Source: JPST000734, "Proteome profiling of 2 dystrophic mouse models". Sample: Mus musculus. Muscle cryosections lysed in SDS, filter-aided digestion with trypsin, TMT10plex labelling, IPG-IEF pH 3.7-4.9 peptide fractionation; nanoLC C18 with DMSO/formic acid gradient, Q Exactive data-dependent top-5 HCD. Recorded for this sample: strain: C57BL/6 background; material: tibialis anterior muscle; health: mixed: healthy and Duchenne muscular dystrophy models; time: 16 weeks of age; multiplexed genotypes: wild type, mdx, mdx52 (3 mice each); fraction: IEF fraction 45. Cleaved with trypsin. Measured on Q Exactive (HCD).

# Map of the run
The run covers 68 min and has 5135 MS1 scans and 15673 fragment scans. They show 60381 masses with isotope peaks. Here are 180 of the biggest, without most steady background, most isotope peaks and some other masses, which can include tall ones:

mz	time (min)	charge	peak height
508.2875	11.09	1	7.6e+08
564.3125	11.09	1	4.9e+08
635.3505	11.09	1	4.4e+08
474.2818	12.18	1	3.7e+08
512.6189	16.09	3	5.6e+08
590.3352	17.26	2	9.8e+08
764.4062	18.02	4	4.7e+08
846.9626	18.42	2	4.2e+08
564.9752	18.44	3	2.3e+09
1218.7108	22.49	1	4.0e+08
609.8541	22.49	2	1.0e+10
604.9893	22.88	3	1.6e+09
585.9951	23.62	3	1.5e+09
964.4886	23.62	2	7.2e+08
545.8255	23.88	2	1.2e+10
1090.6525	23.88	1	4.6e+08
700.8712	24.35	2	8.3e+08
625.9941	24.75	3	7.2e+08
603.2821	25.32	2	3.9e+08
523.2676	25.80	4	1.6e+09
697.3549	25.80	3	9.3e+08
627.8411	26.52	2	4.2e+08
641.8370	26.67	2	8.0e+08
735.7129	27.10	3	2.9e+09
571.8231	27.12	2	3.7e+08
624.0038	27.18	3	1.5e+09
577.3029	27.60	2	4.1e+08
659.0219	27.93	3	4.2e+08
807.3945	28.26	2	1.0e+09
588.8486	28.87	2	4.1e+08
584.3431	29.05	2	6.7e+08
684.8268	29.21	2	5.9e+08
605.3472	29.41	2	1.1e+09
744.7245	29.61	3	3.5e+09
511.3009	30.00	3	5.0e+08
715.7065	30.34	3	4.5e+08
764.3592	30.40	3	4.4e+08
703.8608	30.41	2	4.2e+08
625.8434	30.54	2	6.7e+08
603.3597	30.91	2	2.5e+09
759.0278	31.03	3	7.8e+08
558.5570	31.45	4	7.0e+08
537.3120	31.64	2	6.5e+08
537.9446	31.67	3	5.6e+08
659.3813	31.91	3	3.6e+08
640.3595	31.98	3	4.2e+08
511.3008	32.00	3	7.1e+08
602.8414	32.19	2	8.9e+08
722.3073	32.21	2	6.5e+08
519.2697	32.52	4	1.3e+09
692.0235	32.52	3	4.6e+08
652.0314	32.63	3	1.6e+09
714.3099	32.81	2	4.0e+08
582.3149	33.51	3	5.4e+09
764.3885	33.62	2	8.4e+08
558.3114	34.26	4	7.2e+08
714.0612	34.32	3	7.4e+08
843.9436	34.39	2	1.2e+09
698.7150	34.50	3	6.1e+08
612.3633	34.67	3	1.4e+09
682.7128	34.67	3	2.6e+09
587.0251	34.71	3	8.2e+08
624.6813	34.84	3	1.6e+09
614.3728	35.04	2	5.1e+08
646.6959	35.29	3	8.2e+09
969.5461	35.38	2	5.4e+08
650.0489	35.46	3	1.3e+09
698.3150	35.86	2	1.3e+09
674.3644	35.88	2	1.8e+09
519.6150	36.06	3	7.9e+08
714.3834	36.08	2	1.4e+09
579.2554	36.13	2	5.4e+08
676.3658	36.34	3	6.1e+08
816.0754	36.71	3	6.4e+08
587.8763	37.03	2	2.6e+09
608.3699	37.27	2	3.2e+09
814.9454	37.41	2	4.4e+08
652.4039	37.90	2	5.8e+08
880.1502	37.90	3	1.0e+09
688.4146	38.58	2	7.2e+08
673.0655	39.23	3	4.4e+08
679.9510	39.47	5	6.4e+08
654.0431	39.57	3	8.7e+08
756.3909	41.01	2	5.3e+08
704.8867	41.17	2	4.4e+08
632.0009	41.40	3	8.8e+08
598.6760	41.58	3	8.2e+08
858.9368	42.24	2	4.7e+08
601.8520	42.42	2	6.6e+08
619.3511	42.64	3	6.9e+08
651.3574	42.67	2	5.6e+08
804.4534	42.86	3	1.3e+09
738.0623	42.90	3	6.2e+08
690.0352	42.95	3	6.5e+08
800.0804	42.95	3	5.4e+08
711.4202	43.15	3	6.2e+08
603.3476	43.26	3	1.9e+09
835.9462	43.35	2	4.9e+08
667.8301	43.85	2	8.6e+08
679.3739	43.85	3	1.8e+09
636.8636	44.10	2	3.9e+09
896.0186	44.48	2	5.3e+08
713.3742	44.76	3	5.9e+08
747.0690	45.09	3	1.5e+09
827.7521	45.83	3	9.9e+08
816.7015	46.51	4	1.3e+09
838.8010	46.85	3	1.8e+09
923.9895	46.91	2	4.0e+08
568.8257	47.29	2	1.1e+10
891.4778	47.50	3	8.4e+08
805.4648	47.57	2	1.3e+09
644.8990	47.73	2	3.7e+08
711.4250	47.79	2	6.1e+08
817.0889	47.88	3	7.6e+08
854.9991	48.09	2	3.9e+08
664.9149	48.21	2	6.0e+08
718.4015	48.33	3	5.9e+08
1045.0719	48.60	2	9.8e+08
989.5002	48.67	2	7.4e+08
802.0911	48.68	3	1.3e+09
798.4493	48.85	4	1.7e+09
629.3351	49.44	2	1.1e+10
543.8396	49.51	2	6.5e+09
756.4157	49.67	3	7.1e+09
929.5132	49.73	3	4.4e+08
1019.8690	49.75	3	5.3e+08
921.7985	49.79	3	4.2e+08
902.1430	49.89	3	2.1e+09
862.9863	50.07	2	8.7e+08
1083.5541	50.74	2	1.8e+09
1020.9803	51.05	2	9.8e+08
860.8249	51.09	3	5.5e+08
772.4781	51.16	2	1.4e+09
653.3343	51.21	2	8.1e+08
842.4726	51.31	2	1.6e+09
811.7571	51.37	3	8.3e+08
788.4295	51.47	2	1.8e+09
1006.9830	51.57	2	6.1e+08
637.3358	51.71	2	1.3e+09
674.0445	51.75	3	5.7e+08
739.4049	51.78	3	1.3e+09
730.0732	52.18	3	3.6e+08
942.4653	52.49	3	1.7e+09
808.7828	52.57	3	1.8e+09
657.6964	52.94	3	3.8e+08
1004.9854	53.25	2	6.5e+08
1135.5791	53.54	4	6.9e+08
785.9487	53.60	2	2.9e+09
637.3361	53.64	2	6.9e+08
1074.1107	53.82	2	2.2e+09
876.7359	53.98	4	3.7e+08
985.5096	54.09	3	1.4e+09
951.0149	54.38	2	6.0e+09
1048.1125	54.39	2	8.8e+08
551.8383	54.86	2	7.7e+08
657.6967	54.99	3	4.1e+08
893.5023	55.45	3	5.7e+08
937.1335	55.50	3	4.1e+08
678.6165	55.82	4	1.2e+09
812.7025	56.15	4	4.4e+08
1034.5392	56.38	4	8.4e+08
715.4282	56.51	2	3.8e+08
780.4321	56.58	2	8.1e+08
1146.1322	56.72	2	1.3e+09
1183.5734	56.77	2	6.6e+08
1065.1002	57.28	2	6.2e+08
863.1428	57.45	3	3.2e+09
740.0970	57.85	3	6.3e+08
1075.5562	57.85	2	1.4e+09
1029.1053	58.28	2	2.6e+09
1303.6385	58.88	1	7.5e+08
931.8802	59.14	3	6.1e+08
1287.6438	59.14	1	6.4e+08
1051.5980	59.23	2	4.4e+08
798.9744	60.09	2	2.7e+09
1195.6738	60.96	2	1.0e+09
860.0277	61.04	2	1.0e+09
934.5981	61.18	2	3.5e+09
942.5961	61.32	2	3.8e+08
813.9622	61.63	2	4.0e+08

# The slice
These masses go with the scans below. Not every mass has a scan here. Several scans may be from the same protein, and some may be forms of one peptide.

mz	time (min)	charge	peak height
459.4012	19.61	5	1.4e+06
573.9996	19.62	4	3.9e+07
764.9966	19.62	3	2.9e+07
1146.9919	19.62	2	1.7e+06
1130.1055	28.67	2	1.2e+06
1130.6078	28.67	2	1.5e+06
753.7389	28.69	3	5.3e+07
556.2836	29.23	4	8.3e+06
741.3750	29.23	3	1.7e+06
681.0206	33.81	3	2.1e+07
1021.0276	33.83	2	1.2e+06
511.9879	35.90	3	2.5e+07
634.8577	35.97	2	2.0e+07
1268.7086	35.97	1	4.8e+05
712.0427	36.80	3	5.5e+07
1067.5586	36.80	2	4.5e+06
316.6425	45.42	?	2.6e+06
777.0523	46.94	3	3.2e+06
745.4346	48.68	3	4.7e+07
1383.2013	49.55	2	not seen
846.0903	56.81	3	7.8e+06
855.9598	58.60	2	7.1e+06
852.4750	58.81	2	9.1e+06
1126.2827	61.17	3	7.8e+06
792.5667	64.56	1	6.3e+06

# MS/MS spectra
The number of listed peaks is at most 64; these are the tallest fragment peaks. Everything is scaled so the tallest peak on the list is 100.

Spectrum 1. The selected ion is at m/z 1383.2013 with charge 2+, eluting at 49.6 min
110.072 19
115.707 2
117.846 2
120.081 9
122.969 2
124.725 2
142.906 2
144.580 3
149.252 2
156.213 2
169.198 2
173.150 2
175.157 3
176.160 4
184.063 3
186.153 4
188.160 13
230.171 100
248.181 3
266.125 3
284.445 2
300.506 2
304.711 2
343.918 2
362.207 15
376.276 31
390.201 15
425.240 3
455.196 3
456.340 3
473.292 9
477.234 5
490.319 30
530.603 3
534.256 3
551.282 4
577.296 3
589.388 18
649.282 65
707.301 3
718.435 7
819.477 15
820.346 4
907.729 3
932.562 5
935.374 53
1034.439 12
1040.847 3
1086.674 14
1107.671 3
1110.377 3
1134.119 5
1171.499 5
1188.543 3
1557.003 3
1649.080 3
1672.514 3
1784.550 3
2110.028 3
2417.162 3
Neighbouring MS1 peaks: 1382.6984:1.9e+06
Candidates, best first:
* [TMT6plex]-C[Carbamidomethyl]SGN[Deamidated]GGGDVHQGFQSLLTEVNK[TMT6plex] via the M+2 peak (0.90)
Source protein: Serpin B6 (Serpinb6, Q60854)
Assignments:
imm(H)	110.072
imm(F)	120.081
whole tag	230.171
int HQ	266.125
a1	362.207
y1	376.276
b1	390.201
y2-NH3	473.292
b2	477.234
y2	490.319
b3	534.256
y3	589.388
b4	649.282
y4	718.435
y5	819.477
b7	820.346
y6	932.562
b8	935.374
b9	1034.439
b10	1171.499

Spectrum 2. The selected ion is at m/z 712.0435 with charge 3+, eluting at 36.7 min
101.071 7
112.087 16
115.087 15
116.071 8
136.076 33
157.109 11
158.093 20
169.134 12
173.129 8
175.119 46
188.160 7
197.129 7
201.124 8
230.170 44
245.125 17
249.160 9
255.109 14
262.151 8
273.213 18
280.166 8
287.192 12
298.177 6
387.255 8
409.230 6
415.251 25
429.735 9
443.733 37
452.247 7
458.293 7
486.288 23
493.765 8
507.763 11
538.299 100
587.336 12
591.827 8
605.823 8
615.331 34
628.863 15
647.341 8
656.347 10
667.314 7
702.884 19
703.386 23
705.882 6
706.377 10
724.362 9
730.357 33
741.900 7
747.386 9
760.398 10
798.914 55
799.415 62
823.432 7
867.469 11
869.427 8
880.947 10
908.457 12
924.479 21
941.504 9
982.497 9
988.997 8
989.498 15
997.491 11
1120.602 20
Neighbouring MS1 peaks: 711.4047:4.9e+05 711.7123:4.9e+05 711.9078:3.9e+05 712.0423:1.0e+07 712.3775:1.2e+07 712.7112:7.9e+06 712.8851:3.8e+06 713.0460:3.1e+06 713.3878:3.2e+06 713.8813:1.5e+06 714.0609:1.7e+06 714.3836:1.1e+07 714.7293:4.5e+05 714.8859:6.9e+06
Candidates, best first:
* [TMT6plex]-GQAEDRQPVTVADYISR (0.99)
Source protein: RNA-binding protein FXR1 (Fxr1, Q61584)
Assignments:
imm(Q)	101.071
imm(R-NH3)	112.087
imm(Y)	136.076
y1-H2O	157.109
y1-NH3	158.093
int PV-CO	169.134
int VT-CO	173.129
y1	175.119
int PV	197.129
int VT	201.124
whole tag	230.170
y2-NH3	245.125
y2	262.151
int PVT-H2O	280.166
b1	287.192
int PVT	298.177
a2	387.255
b2	415.251
b6 2+	443.733
a3	458.293
b3	486.288
b7 2+	507.763
y4	538.299
a4	587.336
b9 2+	605.823
b4	615.331
b10-H2O 2+	647.341
b10 2+	656.347
y12 2+	702.884
y12 2+ 13C	703.386
b11 2+	705.882
b11 2+ 13C	706.377
y6	724.362
b5	730.357
y13 2+	760.398
b13 2+	798.914
b13 2+ 13C	799.415
y7	823.432
b6-NH3	869.427
y8	924.479
b7-NH3	997.491
y10	1120.602

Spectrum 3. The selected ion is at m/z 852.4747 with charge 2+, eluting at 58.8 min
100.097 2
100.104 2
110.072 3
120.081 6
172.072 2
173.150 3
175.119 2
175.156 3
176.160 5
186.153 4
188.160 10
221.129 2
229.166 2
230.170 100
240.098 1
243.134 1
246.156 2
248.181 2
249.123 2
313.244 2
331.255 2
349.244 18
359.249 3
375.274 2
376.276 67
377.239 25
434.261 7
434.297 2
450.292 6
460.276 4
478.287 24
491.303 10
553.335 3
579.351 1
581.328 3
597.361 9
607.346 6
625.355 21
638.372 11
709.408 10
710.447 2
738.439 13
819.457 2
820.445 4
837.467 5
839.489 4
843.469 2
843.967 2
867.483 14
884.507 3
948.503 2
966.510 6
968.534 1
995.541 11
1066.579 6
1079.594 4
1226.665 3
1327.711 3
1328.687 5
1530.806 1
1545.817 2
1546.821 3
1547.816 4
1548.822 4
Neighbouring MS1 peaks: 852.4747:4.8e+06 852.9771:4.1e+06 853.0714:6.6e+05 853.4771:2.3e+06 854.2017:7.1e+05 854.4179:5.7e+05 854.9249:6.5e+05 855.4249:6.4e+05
Candidates, best first:
* [TMT6plex]-FTFLEQAFDK[TMT6plex] (0.99)
Source protein: Potassium channel tetramerisation domain containing 12b (Kctd12b, Q8C7J6)
Assignments:
imm(F)	120.081
int TF-CO	221.129
whole tag	230.170
int LE	243.134
int TF	249.123
a1	349.244
y1-NH3	359.249
y1	376.276
b1	377.239
a2	450.292
b2-H2O	460.276
b2	478.287
y2	491.303
a3	597.361
b3-H2O	607.346
b3	625.355
y3	638.372
y4	709.408
a4	710.447
b4	738.439
y5-H2O	819.457
y5-NH3	820.445
y5	837.467
a5	839.489
prec-H2O 2+	843.469
prec-NH3 2+	843.967
b5	867.483
y6-H2O	948.503
y6	966.510
b6	995.541
b7	1066.579
y7	1079.594
y8	1226.665
y9	1327.711

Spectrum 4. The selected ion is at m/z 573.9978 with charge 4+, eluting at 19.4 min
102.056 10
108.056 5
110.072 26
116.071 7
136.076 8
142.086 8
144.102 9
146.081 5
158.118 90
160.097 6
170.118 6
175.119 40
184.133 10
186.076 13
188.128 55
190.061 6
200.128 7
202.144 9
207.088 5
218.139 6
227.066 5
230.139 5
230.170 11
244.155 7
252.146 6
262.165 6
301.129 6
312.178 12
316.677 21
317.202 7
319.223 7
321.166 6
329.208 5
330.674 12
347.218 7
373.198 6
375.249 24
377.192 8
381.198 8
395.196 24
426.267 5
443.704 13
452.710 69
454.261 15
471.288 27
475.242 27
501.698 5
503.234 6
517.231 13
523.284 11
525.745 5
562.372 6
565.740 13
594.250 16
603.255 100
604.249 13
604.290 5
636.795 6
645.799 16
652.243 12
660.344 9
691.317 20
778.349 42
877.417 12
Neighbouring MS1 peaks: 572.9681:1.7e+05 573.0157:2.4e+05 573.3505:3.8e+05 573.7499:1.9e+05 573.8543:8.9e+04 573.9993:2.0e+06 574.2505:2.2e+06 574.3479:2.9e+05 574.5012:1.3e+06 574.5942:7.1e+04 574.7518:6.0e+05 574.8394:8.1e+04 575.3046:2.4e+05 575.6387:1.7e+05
Candidates, best first:
* [TMT6plex]-SHS[Phospho]HEDEDGIVSSEYHR (0.95)
Source protein: Histidine rich calcium binding protein (Hrc, G5E8J6)
Assignments:
imm(E)	102.056
imm(H)	110.072
imm(Y)	136.076
y1	175.119
whole tag	230.170
int YH	301.129
y2	312.178
b1	317.202
b4-H3PO4 2+	330.674
b5-H3PO4 2+	395.196
a2	426.267
b6-H3PO4 2+	452.710
b2	454.261
y3	475.242
b6 2+	501.698
b7-H3PO4 2+	517.231
b3-H3PO4	523.284
b3-H2O	603.255
y4	604.290
b9 2+	652.243
b4-H3PO4	660.344
y5	691.317
y6	778.349
y7	877.417

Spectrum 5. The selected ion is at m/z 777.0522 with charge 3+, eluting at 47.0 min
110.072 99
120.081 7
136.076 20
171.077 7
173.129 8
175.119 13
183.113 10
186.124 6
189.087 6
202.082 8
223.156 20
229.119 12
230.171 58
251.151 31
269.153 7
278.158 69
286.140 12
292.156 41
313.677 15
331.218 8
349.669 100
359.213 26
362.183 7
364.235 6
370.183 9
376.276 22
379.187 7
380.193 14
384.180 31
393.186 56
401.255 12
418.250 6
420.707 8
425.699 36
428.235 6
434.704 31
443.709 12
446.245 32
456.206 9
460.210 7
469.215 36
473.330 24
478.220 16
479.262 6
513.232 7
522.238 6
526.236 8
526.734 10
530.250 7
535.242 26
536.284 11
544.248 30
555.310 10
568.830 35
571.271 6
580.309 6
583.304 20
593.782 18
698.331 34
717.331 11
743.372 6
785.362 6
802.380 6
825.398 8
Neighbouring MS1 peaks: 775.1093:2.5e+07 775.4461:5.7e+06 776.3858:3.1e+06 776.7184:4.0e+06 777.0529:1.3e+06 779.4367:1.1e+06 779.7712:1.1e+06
Candidates, best first: no confident match

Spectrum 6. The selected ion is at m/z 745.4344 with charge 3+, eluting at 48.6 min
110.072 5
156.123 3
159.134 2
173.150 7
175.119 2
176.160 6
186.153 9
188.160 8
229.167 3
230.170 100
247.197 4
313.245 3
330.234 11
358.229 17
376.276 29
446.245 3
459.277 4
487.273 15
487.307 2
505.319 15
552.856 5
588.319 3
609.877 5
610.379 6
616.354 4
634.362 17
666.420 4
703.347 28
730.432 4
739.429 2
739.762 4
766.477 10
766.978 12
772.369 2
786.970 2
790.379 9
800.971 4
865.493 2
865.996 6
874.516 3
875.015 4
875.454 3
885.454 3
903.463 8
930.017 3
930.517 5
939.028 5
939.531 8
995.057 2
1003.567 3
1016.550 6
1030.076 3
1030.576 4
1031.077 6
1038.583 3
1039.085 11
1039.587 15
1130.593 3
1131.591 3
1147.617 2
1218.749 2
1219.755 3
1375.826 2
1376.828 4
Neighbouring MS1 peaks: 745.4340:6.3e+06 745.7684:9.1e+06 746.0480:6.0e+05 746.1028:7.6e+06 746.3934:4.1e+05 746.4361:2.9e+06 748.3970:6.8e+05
Candidates, best first:
* [TMT6plex]-QETDSLLNK[TMT6plex]IEEK[TMT6plex] (0.99)
Source protein: Spermine synthase (Sms, P97355)
Assignments:
whole tag	230.170
a1	330.234
b1	358.229
y1	376.276
a2	459.277
b2	487.273
y2-H2O	487.307
y2	505.319
y5 2+	552.856
b3	588.319
y6 2+	609.877
y6 2+ 13C	610.379
y3-H2O	616.354
y3	634.362
y7 2+	666.420
b4	703.347
prec-H2O 3+	739.429
prec-NH3 3+	739.762
y9 2+	766.477
y9 2+ 13C	766.978
b5-H2O	772.369
b5	790.379
b10 2+	800.971
b11 2+	865.493
y11-NH3 2+	865.996
y11 2+	874.516
y11 2+ 13C	875.015
b6-H2O	885.454
b6	903.463
b12 2+	930.017
y12-NH3 2+	930.517
y12 2+	939.028
y12 2+ 13C	939.531
b7	1016.550
b8	1130.593
b8 13C	1131.591
y6	1218.749
y6 13C	1219.755

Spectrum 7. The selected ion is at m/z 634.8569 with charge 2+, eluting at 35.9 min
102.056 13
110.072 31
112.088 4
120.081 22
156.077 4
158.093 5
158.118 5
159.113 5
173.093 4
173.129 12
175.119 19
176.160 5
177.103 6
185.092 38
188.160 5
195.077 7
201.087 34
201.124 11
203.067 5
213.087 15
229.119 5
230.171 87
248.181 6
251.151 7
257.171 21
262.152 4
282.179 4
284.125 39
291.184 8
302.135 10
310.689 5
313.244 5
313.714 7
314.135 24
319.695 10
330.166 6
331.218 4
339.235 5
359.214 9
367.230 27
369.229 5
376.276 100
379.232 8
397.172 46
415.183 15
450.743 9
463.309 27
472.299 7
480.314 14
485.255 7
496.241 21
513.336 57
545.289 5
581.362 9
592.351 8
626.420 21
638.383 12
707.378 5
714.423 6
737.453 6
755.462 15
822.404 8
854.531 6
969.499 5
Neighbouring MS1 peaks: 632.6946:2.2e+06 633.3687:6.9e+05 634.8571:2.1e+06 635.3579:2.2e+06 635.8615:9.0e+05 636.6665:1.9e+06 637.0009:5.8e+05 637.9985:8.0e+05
Candidates, best first:
* [Acetyl]-AAETVELHK[TMT6plex] (0.99)
Source protein: SAP domain-containing ribonucleoprotein (Sarnp, Q9D1J3)
Assignments:
imm(E)	102.056
imm(H)	110.072
b2	185.092
whole tag	230.171
int AET-H2O	284.125
int AET	302.135
b3	314.135
int ETV	330.166
y4-H2O 2+	369.229
y1	376.276
b4-H2O	397.172
b4	415.183
b5-H2O	496.241
y2	513.336
y3	626.420
y4-H2O	737.453
y4	755.462
y5	854.531

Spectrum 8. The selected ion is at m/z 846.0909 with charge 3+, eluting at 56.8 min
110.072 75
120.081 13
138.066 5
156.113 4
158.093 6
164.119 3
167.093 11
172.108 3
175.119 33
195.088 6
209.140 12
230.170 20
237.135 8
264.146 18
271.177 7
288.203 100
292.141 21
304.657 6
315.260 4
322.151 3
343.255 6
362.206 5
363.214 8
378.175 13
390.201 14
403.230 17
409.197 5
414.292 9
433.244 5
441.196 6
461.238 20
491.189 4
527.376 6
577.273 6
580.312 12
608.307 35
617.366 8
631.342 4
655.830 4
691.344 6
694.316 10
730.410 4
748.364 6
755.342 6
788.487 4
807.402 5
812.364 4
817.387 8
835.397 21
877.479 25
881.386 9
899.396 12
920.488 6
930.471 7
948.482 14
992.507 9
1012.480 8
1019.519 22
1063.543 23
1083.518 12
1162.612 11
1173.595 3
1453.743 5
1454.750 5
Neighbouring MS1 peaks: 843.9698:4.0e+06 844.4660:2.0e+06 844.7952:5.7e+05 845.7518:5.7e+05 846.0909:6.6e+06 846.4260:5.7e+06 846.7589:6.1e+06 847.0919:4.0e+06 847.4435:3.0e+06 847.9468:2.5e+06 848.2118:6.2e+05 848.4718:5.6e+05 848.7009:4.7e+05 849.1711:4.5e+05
Candidates, best first:
* [TMT6plex]-C[Carbamidomethyl]AFM[Oxidation]GSLAPGHVADFVLDDLR (0.99)
Source protein: Ketohexokinase (Khk, E9Q1Q9)
Assignments:
imm(H)	110.072
imm(F)	120.081
y1-NH3	158.093
int GH-CO	167.093
y1	175.119
int GH	195.088
int HV-CO	209.140
whole tag	230.170
int HV	237.135
y2-NH3	271.177
y2	288.203
int PGH	292.141
a1	362.206
b1	390.201
y3	403.230
a2	433.244
b2	461.238
int PGHVAD	577.273
a3	580.312
b3	608.307
y5	631.342
b4-CH4SO	691.344
y6	730.410
b5-CH4SO	748.364
b4	755.342
b5	812.364
b6-CH4SO	835.397
y7	877.479
b6-H2O	881.386
b6	899.396
b7-CH4SO	948.482
y8	992.507
b7	1012.480
b8-CH4SO	1019.519
y9	1063.543
b8	1083.518
y10	1162.612
b10-CH4SO	1173.595
y13	1453.743
y13 13C	1454.750

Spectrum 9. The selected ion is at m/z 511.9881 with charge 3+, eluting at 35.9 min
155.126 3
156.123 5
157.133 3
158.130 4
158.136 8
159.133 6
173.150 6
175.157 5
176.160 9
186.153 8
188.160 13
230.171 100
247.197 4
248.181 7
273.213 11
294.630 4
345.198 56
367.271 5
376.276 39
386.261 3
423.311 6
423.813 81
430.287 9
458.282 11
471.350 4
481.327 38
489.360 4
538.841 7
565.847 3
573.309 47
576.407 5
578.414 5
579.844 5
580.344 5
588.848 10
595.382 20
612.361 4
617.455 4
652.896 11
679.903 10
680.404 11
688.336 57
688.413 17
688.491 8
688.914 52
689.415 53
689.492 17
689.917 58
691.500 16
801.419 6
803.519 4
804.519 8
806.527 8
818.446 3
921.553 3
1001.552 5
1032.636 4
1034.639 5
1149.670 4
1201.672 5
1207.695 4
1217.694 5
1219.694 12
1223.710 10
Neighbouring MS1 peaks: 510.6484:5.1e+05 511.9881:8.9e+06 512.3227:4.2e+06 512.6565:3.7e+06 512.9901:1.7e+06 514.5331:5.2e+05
Candidates, best first:
* [TMT6plex]-DLDDLK[TMT6plex]K[TMT6plex] (0.90)
* [TMT6plex]-DIDDLK[TMT6plex]K[TMT6plex] (0.05)
Source protein: Sodium/potassium-transporting ATPase subunit alpha-3 (Atp1a3, Q6PIC6) (or a close relative)
Assignments (top candidate):
whole tag	230.171
b1	345.198
y2 2+	367.271
y1	376.276
y3 2+	423.813
a2	430.287
b2	458.282
y4 2+	481.327
y5 2+	538.841
b3	573.309
b6 2+	579.844
b6 2+ 13C	580.344
y6 2+	595.382
b4	688.336
b5	801.419

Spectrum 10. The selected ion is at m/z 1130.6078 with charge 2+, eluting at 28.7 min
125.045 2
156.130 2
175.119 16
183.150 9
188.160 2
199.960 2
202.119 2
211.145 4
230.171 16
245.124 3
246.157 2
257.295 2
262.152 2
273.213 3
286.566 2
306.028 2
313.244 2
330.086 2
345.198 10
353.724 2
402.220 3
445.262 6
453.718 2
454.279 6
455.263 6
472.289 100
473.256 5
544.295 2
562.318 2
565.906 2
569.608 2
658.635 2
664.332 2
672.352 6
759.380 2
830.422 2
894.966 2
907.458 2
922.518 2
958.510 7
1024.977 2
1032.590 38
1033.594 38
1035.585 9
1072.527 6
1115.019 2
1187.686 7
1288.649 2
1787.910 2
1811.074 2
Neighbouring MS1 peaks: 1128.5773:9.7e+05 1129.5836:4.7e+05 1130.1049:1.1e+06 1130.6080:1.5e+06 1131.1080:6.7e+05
Candidates, best first:
* [TMT6plex]-DGAAQSAK[TMT6plex]PASETDPLSR via the M+1 peak (0.99)
Source protein: E3 ubiquitin-protein ligase RNF114 (Rnf114, Q9ET26)
Assignments:
y1	175.119
int PL-CO	183.150
int PL	211.145
whole tag	230.171
y2-NH3	245.124
y2	262.152
b1	345.198
b2	402.220
a3	445.262
y4-H2O	454.279
y4-NH3	455.263
y4	472.289
b3	473.256
b4	544.295
b5	672.352
b6	759.380
b7	830.422
y10	1072.527
b8	1187.686
b14	1787.910

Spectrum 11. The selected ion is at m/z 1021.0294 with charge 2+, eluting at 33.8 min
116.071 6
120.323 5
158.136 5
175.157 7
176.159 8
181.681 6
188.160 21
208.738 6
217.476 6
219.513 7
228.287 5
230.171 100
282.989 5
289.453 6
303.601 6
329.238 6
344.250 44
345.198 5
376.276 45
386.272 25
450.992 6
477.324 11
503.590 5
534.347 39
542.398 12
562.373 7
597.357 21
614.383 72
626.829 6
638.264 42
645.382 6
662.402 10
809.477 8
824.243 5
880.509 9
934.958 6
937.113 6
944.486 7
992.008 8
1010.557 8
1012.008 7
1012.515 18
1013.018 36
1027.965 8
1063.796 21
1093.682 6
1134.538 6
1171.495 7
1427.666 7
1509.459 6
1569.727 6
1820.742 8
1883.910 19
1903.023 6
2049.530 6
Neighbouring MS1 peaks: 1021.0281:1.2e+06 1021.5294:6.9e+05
Candidates, best first:
* [TMT6plex]-RLDEC[Carbamidomethyl]EEAFQGTK[TMT6plex] (0.99)
Source protein: Proteasome activator complex subunit 3 (Psme3, P61290)
Assignments:
whole tag	230.171
y1	376.276
b1	386.272
y2	477.324
y3	534.347
b3-NH3	597.357
b3	614.383
y4-NH3	645.382
y4	662.402
y5	809.477
y6	880.509
prec-NH3 2+	1012.515
prec-NH3 2+ 13C	1013.018
y10	1427.666

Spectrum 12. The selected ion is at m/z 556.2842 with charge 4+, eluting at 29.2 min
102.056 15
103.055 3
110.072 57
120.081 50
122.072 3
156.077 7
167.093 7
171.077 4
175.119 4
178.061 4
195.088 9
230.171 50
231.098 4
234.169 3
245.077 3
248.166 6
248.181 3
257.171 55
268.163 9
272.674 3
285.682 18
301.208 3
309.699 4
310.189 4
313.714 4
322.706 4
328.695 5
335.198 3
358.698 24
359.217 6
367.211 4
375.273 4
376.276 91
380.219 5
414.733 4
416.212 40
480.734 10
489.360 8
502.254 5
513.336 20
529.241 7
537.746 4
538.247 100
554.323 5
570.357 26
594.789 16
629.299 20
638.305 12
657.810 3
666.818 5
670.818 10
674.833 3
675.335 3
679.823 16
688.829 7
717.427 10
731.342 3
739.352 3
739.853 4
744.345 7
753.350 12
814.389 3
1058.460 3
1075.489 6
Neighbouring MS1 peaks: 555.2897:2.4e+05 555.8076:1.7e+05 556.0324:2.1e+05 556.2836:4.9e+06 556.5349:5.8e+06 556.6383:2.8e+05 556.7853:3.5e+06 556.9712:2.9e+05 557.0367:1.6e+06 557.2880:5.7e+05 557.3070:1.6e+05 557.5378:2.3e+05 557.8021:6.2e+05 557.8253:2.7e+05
Candidates, best first:
* [TMT6plex]-ASRGDDEDISTEFGHK[TMT6plex] (0.99)
Source protein: Histidine rich calcium binding protein (Hrc, G5E8J6)
Assignments:
imm(E)	102.056
imm(H)	110.072
imm(F)	120.081
int GH-CO	167.093
int GH	195.088
whole tag	230.171
int TE	231.098
int DE	245.077
y2 2+	257.171
b3 2+	272.674
y3 2+	285.682
b1	301.208
b5 2+	358.698
y4 2+	359.217
y1	376.276
y5-H2O 2+	414.733
b6 2+	416.212
b7 2+	480.734
y2	513.336
b8-H2O 2+	529.241
b8 2+	538.247
y3	570.357
b9 2+	594.789
b10-H2O 2+	629.299
b10 2+	638.305
b11-H2O 2+	679.823
b11 2+	688.829
y4	717.427
b12-H2O 2+	744.345
b12 2+	753.350
b6-NH3	814.389
b8-NH3	1058.460
b8	1075.489

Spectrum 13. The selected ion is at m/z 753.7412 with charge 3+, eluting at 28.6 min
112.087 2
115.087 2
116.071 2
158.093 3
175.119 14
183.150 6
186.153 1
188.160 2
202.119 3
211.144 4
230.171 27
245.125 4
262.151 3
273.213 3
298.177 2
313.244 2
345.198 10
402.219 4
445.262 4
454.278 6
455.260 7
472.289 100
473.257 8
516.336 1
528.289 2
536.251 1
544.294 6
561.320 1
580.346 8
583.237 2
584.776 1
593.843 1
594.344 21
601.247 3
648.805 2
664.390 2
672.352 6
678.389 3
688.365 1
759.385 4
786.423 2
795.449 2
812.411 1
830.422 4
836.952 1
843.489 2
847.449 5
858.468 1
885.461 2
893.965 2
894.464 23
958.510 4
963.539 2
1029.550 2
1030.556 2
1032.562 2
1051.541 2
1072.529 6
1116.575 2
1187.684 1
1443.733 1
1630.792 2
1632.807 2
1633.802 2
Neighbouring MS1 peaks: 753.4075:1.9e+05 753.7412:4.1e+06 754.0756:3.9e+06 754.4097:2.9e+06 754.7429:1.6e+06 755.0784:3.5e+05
Candidates, best first:
* [TMT6plex]-DGAAQSAK[TMT6plex]PASETDPLSR (0.99)
Source protein: E3 ubiquitin-protein ligase RNF114 (Rnf114, Q9ET26)
Assignments:
imm(R-NH3)	112.087
y1-NH3	158.093
y1	175.119
int PL-CO	183.150
int PL	211.144
whole tag	230.171
y2-NH3	245.125
y2	262.151
int PLS	298.177
b1	345.198
b2	402.219
a3	445.262
y4-H2O	454.278
y4-NH3	455.260
y4	472.289
b3	473.257
int SAK[TMT6plex]	516.336
b4	544.294
b8 2+	594.344
int PASETD	601.247
b5	672.352
b10 2+	678.389
y6	688.365
b6	759.385
b12 2+	786.423
b7-H2O	812.411
b7	830.422
b13 2+	836.952
y14 2+	858.468
b14-H2O 2+	885.461
b14 2+	894.464
y10	1072.529
b8	1187.684

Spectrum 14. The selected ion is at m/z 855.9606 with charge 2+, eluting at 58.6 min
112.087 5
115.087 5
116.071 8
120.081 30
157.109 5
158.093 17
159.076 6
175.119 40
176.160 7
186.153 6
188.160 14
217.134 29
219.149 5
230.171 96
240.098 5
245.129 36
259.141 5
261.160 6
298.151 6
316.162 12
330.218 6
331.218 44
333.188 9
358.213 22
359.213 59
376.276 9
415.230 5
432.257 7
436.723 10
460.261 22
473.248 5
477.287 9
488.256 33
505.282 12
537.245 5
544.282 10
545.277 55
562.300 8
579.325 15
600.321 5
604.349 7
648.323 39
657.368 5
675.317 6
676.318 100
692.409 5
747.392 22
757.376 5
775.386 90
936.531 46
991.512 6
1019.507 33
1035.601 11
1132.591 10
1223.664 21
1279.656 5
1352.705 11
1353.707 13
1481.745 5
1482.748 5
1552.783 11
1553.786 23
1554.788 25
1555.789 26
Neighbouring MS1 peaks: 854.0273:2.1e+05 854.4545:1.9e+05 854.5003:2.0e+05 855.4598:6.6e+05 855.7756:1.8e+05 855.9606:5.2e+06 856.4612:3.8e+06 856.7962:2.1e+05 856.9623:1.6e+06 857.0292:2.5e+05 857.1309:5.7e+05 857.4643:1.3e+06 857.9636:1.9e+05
Candidates, best first:
* [TMT6plex]-EEGMVPFIFVGTR (0.99)
Source protein: a variant or close relative of RNA-binding protein FXR1 (Fxr1, Q61584)
Assignments:
imm(R-NH3)	112.087
imm(F)	120.081
y1-H2O	157.109
y1-NH3	158.093
int GT	159.076
y1	175.119
int PF-CO	217.134
whole tag	230.171
int PF	245.129
y2-NH3	259.141
int FI	261.160
y3-NH3	316.162
a1	331.218
y3	333.188
int PFI	358.213
b1	359.213
y4-NH3	415.230
y4	432.257
a2	460.261
b2	488.256
int PFIF	505.282
b3	545.277
y5-NH3	562.300
y5	579.325
int PFIFV	604.349
a4	648.323
b4	676.318
y6	692.409
a5	747.392
b5-H2O	757.376
b5	775.386
y8	936.531
a7	991.512
b7	1019.507
y9	1035.601
b8	1132.591
y11	1223.664
b9	1279.656
y12	1352.705
y12 13C	1353.707

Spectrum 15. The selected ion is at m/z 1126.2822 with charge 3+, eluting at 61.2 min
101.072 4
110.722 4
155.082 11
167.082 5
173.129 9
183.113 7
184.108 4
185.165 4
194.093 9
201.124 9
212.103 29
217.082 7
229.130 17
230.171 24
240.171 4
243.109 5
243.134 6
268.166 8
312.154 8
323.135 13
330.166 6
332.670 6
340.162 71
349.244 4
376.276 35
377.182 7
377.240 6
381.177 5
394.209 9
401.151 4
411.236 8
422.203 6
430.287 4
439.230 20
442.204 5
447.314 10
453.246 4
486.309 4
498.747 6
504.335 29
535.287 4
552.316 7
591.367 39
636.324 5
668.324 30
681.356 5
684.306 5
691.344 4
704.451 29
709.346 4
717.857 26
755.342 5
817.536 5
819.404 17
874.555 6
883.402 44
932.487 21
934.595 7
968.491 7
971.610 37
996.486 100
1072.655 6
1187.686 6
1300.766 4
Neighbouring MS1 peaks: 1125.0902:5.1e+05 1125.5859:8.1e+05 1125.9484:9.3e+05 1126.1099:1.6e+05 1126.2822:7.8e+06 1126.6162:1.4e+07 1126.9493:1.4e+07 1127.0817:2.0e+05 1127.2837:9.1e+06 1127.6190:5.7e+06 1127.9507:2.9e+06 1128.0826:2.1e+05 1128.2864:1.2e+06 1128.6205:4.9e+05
Candidates, best first:
* [TMT6plex]-FM[Oxidation]C[Carbamidomethyl]AQLPNQVLESISIIDTPGILSGAK[TMT6plex] (0.99)
Source protein: EH domain-containing protein 2 (Ehd2, Q8BH64)
Assignments:
imm(Q)	101.072
int PG	155.082
int SI-CO	173.129
int SI-H2O	183.113
int PN-CO	184.108
int SI	201.124
int PN	212.103
int ES	217.082
whole tag	230.171
int NQ	243.109
int LE	243.134
int PGI	268.166
int LES-H2O	312.154
int LES	330.166
int PNQ	340.162
a1	349.244
y1	376.276
b1	377.240
y2-NH3	430.287
int PNQV	439.230
y2	447.314
int QLPN	453.246
y8 2+	486.309
y3	504.335
int PNQVL	552.316
y4	591.367
int PNQVLE	681.356
b3	684.306
b4-CH4SO	691.344
y5	704.451
b4	755.342
y6	817.536
b5-CH4SO	819.404
y7	874.555
b5	883.402
b6-CH4SO	932.487
a6	968.491
y8	971.610
b6	996.486
y9	1072.655
y10	1187.686
y11	1300.766

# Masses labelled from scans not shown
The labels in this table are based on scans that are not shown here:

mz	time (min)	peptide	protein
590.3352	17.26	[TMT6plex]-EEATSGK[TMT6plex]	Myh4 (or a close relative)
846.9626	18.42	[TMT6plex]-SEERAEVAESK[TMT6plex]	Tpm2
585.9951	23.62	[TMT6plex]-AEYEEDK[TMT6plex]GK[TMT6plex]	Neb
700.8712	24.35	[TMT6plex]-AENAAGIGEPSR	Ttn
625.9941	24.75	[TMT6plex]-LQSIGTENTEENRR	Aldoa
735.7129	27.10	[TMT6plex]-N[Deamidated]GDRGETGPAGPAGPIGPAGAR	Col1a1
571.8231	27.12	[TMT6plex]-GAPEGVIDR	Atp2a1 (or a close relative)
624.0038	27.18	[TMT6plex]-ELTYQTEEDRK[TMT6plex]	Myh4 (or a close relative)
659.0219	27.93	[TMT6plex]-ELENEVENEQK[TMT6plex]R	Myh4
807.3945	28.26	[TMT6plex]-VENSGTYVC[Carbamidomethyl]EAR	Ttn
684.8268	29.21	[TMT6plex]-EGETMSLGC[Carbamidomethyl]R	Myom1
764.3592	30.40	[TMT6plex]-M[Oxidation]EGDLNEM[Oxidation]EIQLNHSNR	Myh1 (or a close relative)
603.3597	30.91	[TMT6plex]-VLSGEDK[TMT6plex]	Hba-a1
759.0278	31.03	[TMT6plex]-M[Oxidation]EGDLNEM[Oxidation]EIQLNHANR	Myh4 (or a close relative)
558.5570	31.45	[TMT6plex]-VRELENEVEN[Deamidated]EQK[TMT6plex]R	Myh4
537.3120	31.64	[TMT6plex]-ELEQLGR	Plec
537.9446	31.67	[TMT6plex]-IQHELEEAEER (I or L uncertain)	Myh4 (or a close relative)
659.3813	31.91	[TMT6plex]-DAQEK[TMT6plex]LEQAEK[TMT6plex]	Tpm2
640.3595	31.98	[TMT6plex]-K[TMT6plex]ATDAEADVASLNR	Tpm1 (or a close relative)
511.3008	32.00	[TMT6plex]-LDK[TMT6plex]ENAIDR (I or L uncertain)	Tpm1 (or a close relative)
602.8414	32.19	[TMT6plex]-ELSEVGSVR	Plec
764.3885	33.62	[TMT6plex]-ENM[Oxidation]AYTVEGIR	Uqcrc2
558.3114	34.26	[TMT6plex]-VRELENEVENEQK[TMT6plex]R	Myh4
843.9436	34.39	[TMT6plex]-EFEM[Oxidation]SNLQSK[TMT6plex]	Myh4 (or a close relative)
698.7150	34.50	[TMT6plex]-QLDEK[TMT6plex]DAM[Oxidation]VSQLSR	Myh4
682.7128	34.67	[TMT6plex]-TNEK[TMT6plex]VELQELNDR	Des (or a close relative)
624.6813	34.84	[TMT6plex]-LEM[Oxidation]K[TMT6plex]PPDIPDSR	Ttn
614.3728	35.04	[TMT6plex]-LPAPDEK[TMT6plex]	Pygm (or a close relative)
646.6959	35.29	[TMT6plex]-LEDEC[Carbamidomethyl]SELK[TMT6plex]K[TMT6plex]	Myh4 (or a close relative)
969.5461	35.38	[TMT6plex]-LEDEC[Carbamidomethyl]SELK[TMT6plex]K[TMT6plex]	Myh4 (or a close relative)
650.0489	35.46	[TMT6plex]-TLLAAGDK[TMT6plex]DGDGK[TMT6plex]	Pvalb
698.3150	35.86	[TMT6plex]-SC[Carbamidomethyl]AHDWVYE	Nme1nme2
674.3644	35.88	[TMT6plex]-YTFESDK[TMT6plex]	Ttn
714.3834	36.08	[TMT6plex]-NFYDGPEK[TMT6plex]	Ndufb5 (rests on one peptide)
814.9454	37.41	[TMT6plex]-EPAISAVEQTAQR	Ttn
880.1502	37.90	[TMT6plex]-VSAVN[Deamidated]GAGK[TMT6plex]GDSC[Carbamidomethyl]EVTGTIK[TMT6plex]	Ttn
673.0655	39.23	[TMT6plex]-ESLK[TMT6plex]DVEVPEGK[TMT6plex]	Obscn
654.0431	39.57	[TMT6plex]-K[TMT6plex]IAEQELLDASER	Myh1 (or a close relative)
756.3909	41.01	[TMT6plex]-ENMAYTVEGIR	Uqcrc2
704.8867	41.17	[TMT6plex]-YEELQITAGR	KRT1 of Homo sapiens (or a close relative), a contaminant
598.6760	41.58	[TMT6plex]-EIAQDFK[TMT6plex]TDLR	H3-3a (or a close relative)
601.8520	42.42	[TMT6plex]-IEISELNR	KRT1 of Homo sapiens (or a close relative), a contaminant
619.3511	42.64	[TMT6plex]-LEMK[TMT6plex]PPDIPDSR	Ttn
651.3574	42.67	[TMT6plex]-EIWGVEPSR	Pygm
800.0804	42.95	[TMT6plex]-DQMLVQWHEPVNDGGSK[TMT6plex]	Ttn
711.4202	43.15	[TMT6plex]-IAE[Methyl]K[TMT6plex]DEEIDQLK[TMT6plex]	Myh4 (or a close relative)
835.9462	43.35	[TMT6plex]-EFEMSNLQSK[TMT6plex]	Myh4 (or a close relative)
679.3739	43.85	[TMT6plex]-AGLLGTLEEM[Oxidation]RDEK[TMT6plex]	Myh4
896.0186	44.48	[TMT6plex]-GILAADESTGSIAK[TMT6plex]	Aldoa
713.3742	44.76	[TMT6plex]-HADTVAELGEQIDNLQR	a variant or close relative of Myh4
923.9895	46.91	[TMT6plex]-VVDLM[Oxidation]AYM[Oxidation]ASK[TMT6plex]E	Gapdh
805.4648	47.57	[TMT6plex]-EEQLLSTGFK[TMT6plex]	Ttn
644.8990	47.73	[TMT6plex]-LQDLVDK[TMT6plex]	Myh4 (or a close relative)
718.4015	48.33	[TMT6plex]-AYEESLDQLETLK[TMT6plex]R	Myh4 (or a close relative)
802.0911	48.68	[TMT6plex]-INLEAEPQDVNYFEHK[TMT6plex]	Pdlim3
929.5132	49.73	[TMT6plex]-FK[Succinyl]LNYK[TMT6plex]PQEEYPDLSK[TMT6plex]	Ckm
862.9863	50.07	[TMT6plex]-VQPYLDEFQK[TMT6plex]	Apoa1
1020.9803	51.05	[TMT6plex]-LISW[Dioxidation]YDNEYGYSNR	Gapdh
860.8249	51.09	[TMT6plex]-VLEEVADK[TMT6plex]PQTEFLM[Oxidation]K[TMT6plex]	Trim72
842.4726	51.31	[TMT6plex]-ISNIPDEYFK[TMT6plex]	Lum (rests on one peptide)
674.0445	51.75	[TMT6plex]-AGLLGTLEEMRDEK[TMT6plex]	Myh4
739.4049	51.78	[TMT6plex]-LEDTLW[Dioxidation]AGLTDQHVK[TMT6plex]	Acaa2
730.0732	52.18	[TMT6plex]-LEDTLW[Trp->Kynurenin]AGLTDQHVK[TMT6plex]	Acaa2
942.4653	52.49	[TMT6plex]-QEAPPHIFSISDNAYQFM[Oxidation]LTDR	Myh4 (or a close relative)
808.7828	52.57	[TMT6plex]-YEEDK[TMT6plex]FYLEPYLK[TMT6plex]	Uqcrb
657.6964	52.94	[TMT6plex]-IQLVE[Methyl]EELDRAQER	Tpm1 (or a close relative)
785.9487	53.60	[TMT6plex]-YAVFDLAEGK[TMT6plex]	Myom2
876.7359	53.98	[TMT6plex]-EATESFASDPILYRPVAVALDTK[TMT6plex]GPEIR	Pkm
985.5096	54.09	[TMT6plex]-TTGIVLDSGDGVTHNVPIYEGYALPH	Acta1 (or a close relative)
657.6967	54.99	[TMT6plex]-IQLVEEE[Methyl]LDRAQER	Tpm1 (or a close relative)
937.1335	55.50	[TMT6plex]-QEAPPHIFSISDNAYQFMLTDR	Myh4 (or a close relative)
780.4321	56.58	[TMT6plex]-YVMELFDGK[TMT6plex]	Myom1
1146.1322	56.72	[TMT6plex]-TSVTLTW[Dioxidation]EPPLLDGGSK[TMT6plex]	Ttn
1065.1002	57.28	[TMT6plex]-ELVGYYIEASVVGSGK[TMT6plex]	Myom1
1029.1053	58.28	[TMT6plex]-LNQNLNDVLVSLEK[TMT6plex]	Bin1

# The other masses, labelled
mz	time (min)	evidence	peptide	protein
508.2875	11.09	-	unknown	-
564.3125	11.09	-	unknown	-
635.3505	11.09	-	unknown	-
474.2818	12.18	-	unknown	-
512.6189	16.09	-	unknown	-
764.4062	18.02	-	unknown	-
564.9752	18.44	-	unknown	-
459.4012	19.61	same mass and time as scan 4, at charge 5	[TMT6plex]-SHS[Phospho]HEDEDGIVSSEYHR	Hrc
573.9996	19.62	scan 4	[TMT6plex]-SHS[Phospho]HEDEDGIVSSEYHR	Hrc
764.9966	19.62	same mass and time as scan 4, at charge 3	[TMT6plex]-SHS[Phospho]HEDEDGIVSSEYHR	Hrc
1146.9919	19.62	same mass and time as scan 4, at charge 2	[TMT6plex]-SHS[Phospho]HEDEDGIVSSEYHR	Hrc
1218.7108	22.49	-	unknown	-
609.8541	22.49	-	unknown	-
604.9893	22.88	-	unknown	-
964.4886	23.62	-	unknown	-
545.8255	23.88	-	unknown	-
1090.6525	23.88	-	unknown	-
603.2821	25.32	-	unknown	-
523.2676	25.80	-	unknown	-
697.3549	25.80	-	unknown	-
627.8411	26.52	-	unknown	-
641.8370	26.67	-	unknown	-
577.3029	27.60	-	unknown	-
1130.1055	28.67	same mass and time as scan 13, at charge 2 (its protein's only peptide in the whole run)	[TMT6plex]-DGAAQSAK[TMT6plex]PASETDPLSR	Rnf114 (rests on one peptide)
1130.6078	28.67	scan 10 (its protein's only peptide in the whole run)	[TMT6plex]-DGAAQSAK[TMT6plex]PASETDPLSR via the M+1 peak	Rnf114 (rests on one peptide)
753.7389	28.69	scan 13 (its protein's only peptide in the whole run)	[TMT6plex]-DGAAQSAK[TMT6plex]PASETDPLSR	Rnf114 (rests on one peptide)
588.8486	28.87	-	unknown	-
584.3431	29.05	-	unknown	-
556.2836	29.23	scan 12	[TMT6plex]-ASRGDDEDISTEFGHK[TMT6plex]	Hrc
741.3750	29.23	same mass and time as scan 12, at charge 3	[TMT6plex]-ASRGDDEDISTEFGHK[TMT6plex]	Hrc
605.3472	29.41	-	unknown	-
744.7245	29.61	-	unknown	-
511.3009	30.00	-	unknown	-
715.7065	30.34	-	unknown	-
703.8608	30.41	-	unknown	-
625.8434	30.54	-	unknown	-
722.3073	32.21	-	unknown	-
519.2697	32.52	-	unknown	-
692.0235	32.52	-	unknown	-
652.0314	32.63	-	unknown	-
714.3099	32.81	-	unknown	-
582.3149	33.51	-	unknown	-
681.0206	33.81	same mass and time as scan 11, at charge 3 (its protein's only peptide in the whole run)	[TMT6plex]-RLDEC[Carbamidomethyl]EEAFQGTK[TMT6plex]	Psme3 (rests on one peptide)
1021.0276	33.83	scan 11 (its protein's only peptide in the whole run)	[TMT6plex]-RLDEC[Carbamidomethyl]EEAFQGTK[TMT6plex]	Psme3 (rests on one peptide)
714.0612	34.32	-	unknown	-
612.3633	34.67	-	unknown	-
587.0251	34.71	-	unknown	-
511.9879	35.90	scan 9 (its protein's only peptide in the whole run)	[TMT6plex]-DLDDLK[TMT6plex]K[TMT6plex]	Atp1a3 (or a close relative) (rests on one peptide)
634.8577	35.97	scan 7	[Acetyl]-AAETVELHK[TMT6plex]	Sarnp
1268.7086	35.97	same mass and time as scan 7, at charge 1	[Acetyl]-AAETVELHK[TMT6plex]	Sarnp
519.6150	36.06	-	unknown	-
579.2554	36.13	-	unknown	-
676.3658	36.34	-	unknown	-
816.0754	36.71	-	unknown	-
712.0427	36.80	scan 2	[TMT6plex]-GQAEDRQPVTVADYISR	Fxr1
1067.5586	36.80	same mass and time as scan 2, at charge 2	[TMT6plex]-GQAEDRQPVTVADYISR	Fxr1
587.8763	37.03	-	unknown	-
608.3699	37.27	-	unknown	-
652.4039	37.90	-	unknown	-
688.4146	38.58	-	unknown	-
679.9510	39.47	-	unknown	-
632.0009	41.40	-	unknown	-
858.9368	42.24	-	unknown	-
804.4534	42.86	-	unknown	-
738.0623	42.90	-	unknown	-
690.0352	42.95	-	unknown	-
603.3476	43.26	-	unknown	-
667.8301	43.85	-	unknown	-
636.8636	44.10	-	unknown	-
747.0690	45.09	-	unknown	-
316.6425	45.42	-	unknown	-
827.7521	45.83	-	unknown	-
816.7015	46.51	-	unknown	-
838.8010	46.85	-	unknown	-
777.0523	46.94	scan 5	unknown	-
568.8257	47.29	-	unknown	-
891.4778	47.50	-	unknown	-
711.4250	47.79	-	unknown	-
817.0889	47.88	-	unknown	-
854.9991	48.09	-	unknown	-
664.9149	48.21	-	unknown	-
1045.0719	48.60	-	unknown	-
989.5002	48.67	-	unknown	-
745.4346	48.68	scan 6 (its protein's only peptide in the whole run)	[TMT6plex]-QETDSLLNK[TMT6plex]IEEK[TMT6plex]	Sms (rests on one peptide)
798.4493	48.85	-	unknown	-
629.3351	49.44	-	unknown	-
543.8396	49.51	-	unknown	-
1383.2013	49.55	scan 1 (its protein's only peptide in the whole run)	[TMT6plex]-C[Carbamidomethyl]SGN[Deamidated]GGGDVHQGFQSLLTEVNK[TMT6plex] via the M+2 peak	Serpinb6 (rests on one peptide)
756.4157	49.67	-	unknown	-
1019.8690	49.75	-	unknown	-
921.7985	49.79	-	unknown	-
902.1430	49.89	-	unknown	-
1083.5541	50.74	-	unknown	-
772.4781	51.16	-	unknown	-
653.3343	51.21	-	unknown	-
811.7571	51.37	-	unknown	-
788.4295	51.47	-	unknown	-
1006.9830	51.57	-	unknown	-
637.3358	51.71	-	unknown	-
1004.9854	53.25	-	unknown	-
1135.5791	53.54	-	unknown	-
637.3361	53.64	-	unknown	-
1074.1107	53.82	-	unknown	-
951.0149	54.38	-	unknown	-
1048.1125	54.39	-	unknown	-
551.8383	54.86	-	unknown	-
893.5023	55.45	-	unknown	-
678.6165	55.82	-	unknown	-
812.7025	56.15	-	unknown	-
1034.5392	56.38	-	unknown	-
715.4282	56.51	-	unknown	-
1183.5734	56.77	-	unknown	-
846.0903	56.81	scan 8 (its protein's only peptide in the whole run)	[TMT6plex]-C[Carbamidomethyl]AFM[Oxidation]GSLAPGHVADFVLDDLR	Khk (rests on one peptide)
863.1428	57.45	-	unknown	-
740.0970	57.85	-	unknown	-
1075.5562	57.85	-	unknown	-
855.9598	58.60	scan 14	[TMT6plex]-EEGMVPFIFVGTR	a variant or close relative of Fxr1
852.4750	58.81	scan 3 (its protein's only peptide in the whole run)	[TMT6plex]-FTFLEQAFDK[TMT6plex]	Kctd12b (rests on one peptide)
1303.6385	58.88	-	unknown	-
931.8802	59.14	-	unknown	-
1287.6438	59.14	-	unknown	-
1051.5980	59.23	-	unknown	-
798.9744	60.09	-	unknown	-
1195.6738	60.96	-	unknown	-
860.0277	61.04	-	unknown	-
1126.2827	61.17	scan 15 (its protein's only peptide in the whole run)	[TMT6plex]-FM[Oxidation]C[Carbamidomethyl]AQLPNQVLESISIIDTPGILSGAK[TMT6plex]	Ehd2 (rests on one peptide)
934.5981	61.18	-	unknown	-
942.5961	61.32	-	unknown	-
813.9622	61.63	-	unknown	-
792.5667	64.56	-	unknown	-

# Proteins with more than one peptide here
- Scans 2 and 14: 2 peptides of RNA-binding protein FXR1 (Fxr1, Q61584) or of its close relatives.
- Scans 4 and 12: 2 peptides of Histidine rich calcium binding protein (Hrc, G5E8J6). These scans cover residues 139-155 and 465-480 of its 738 residues.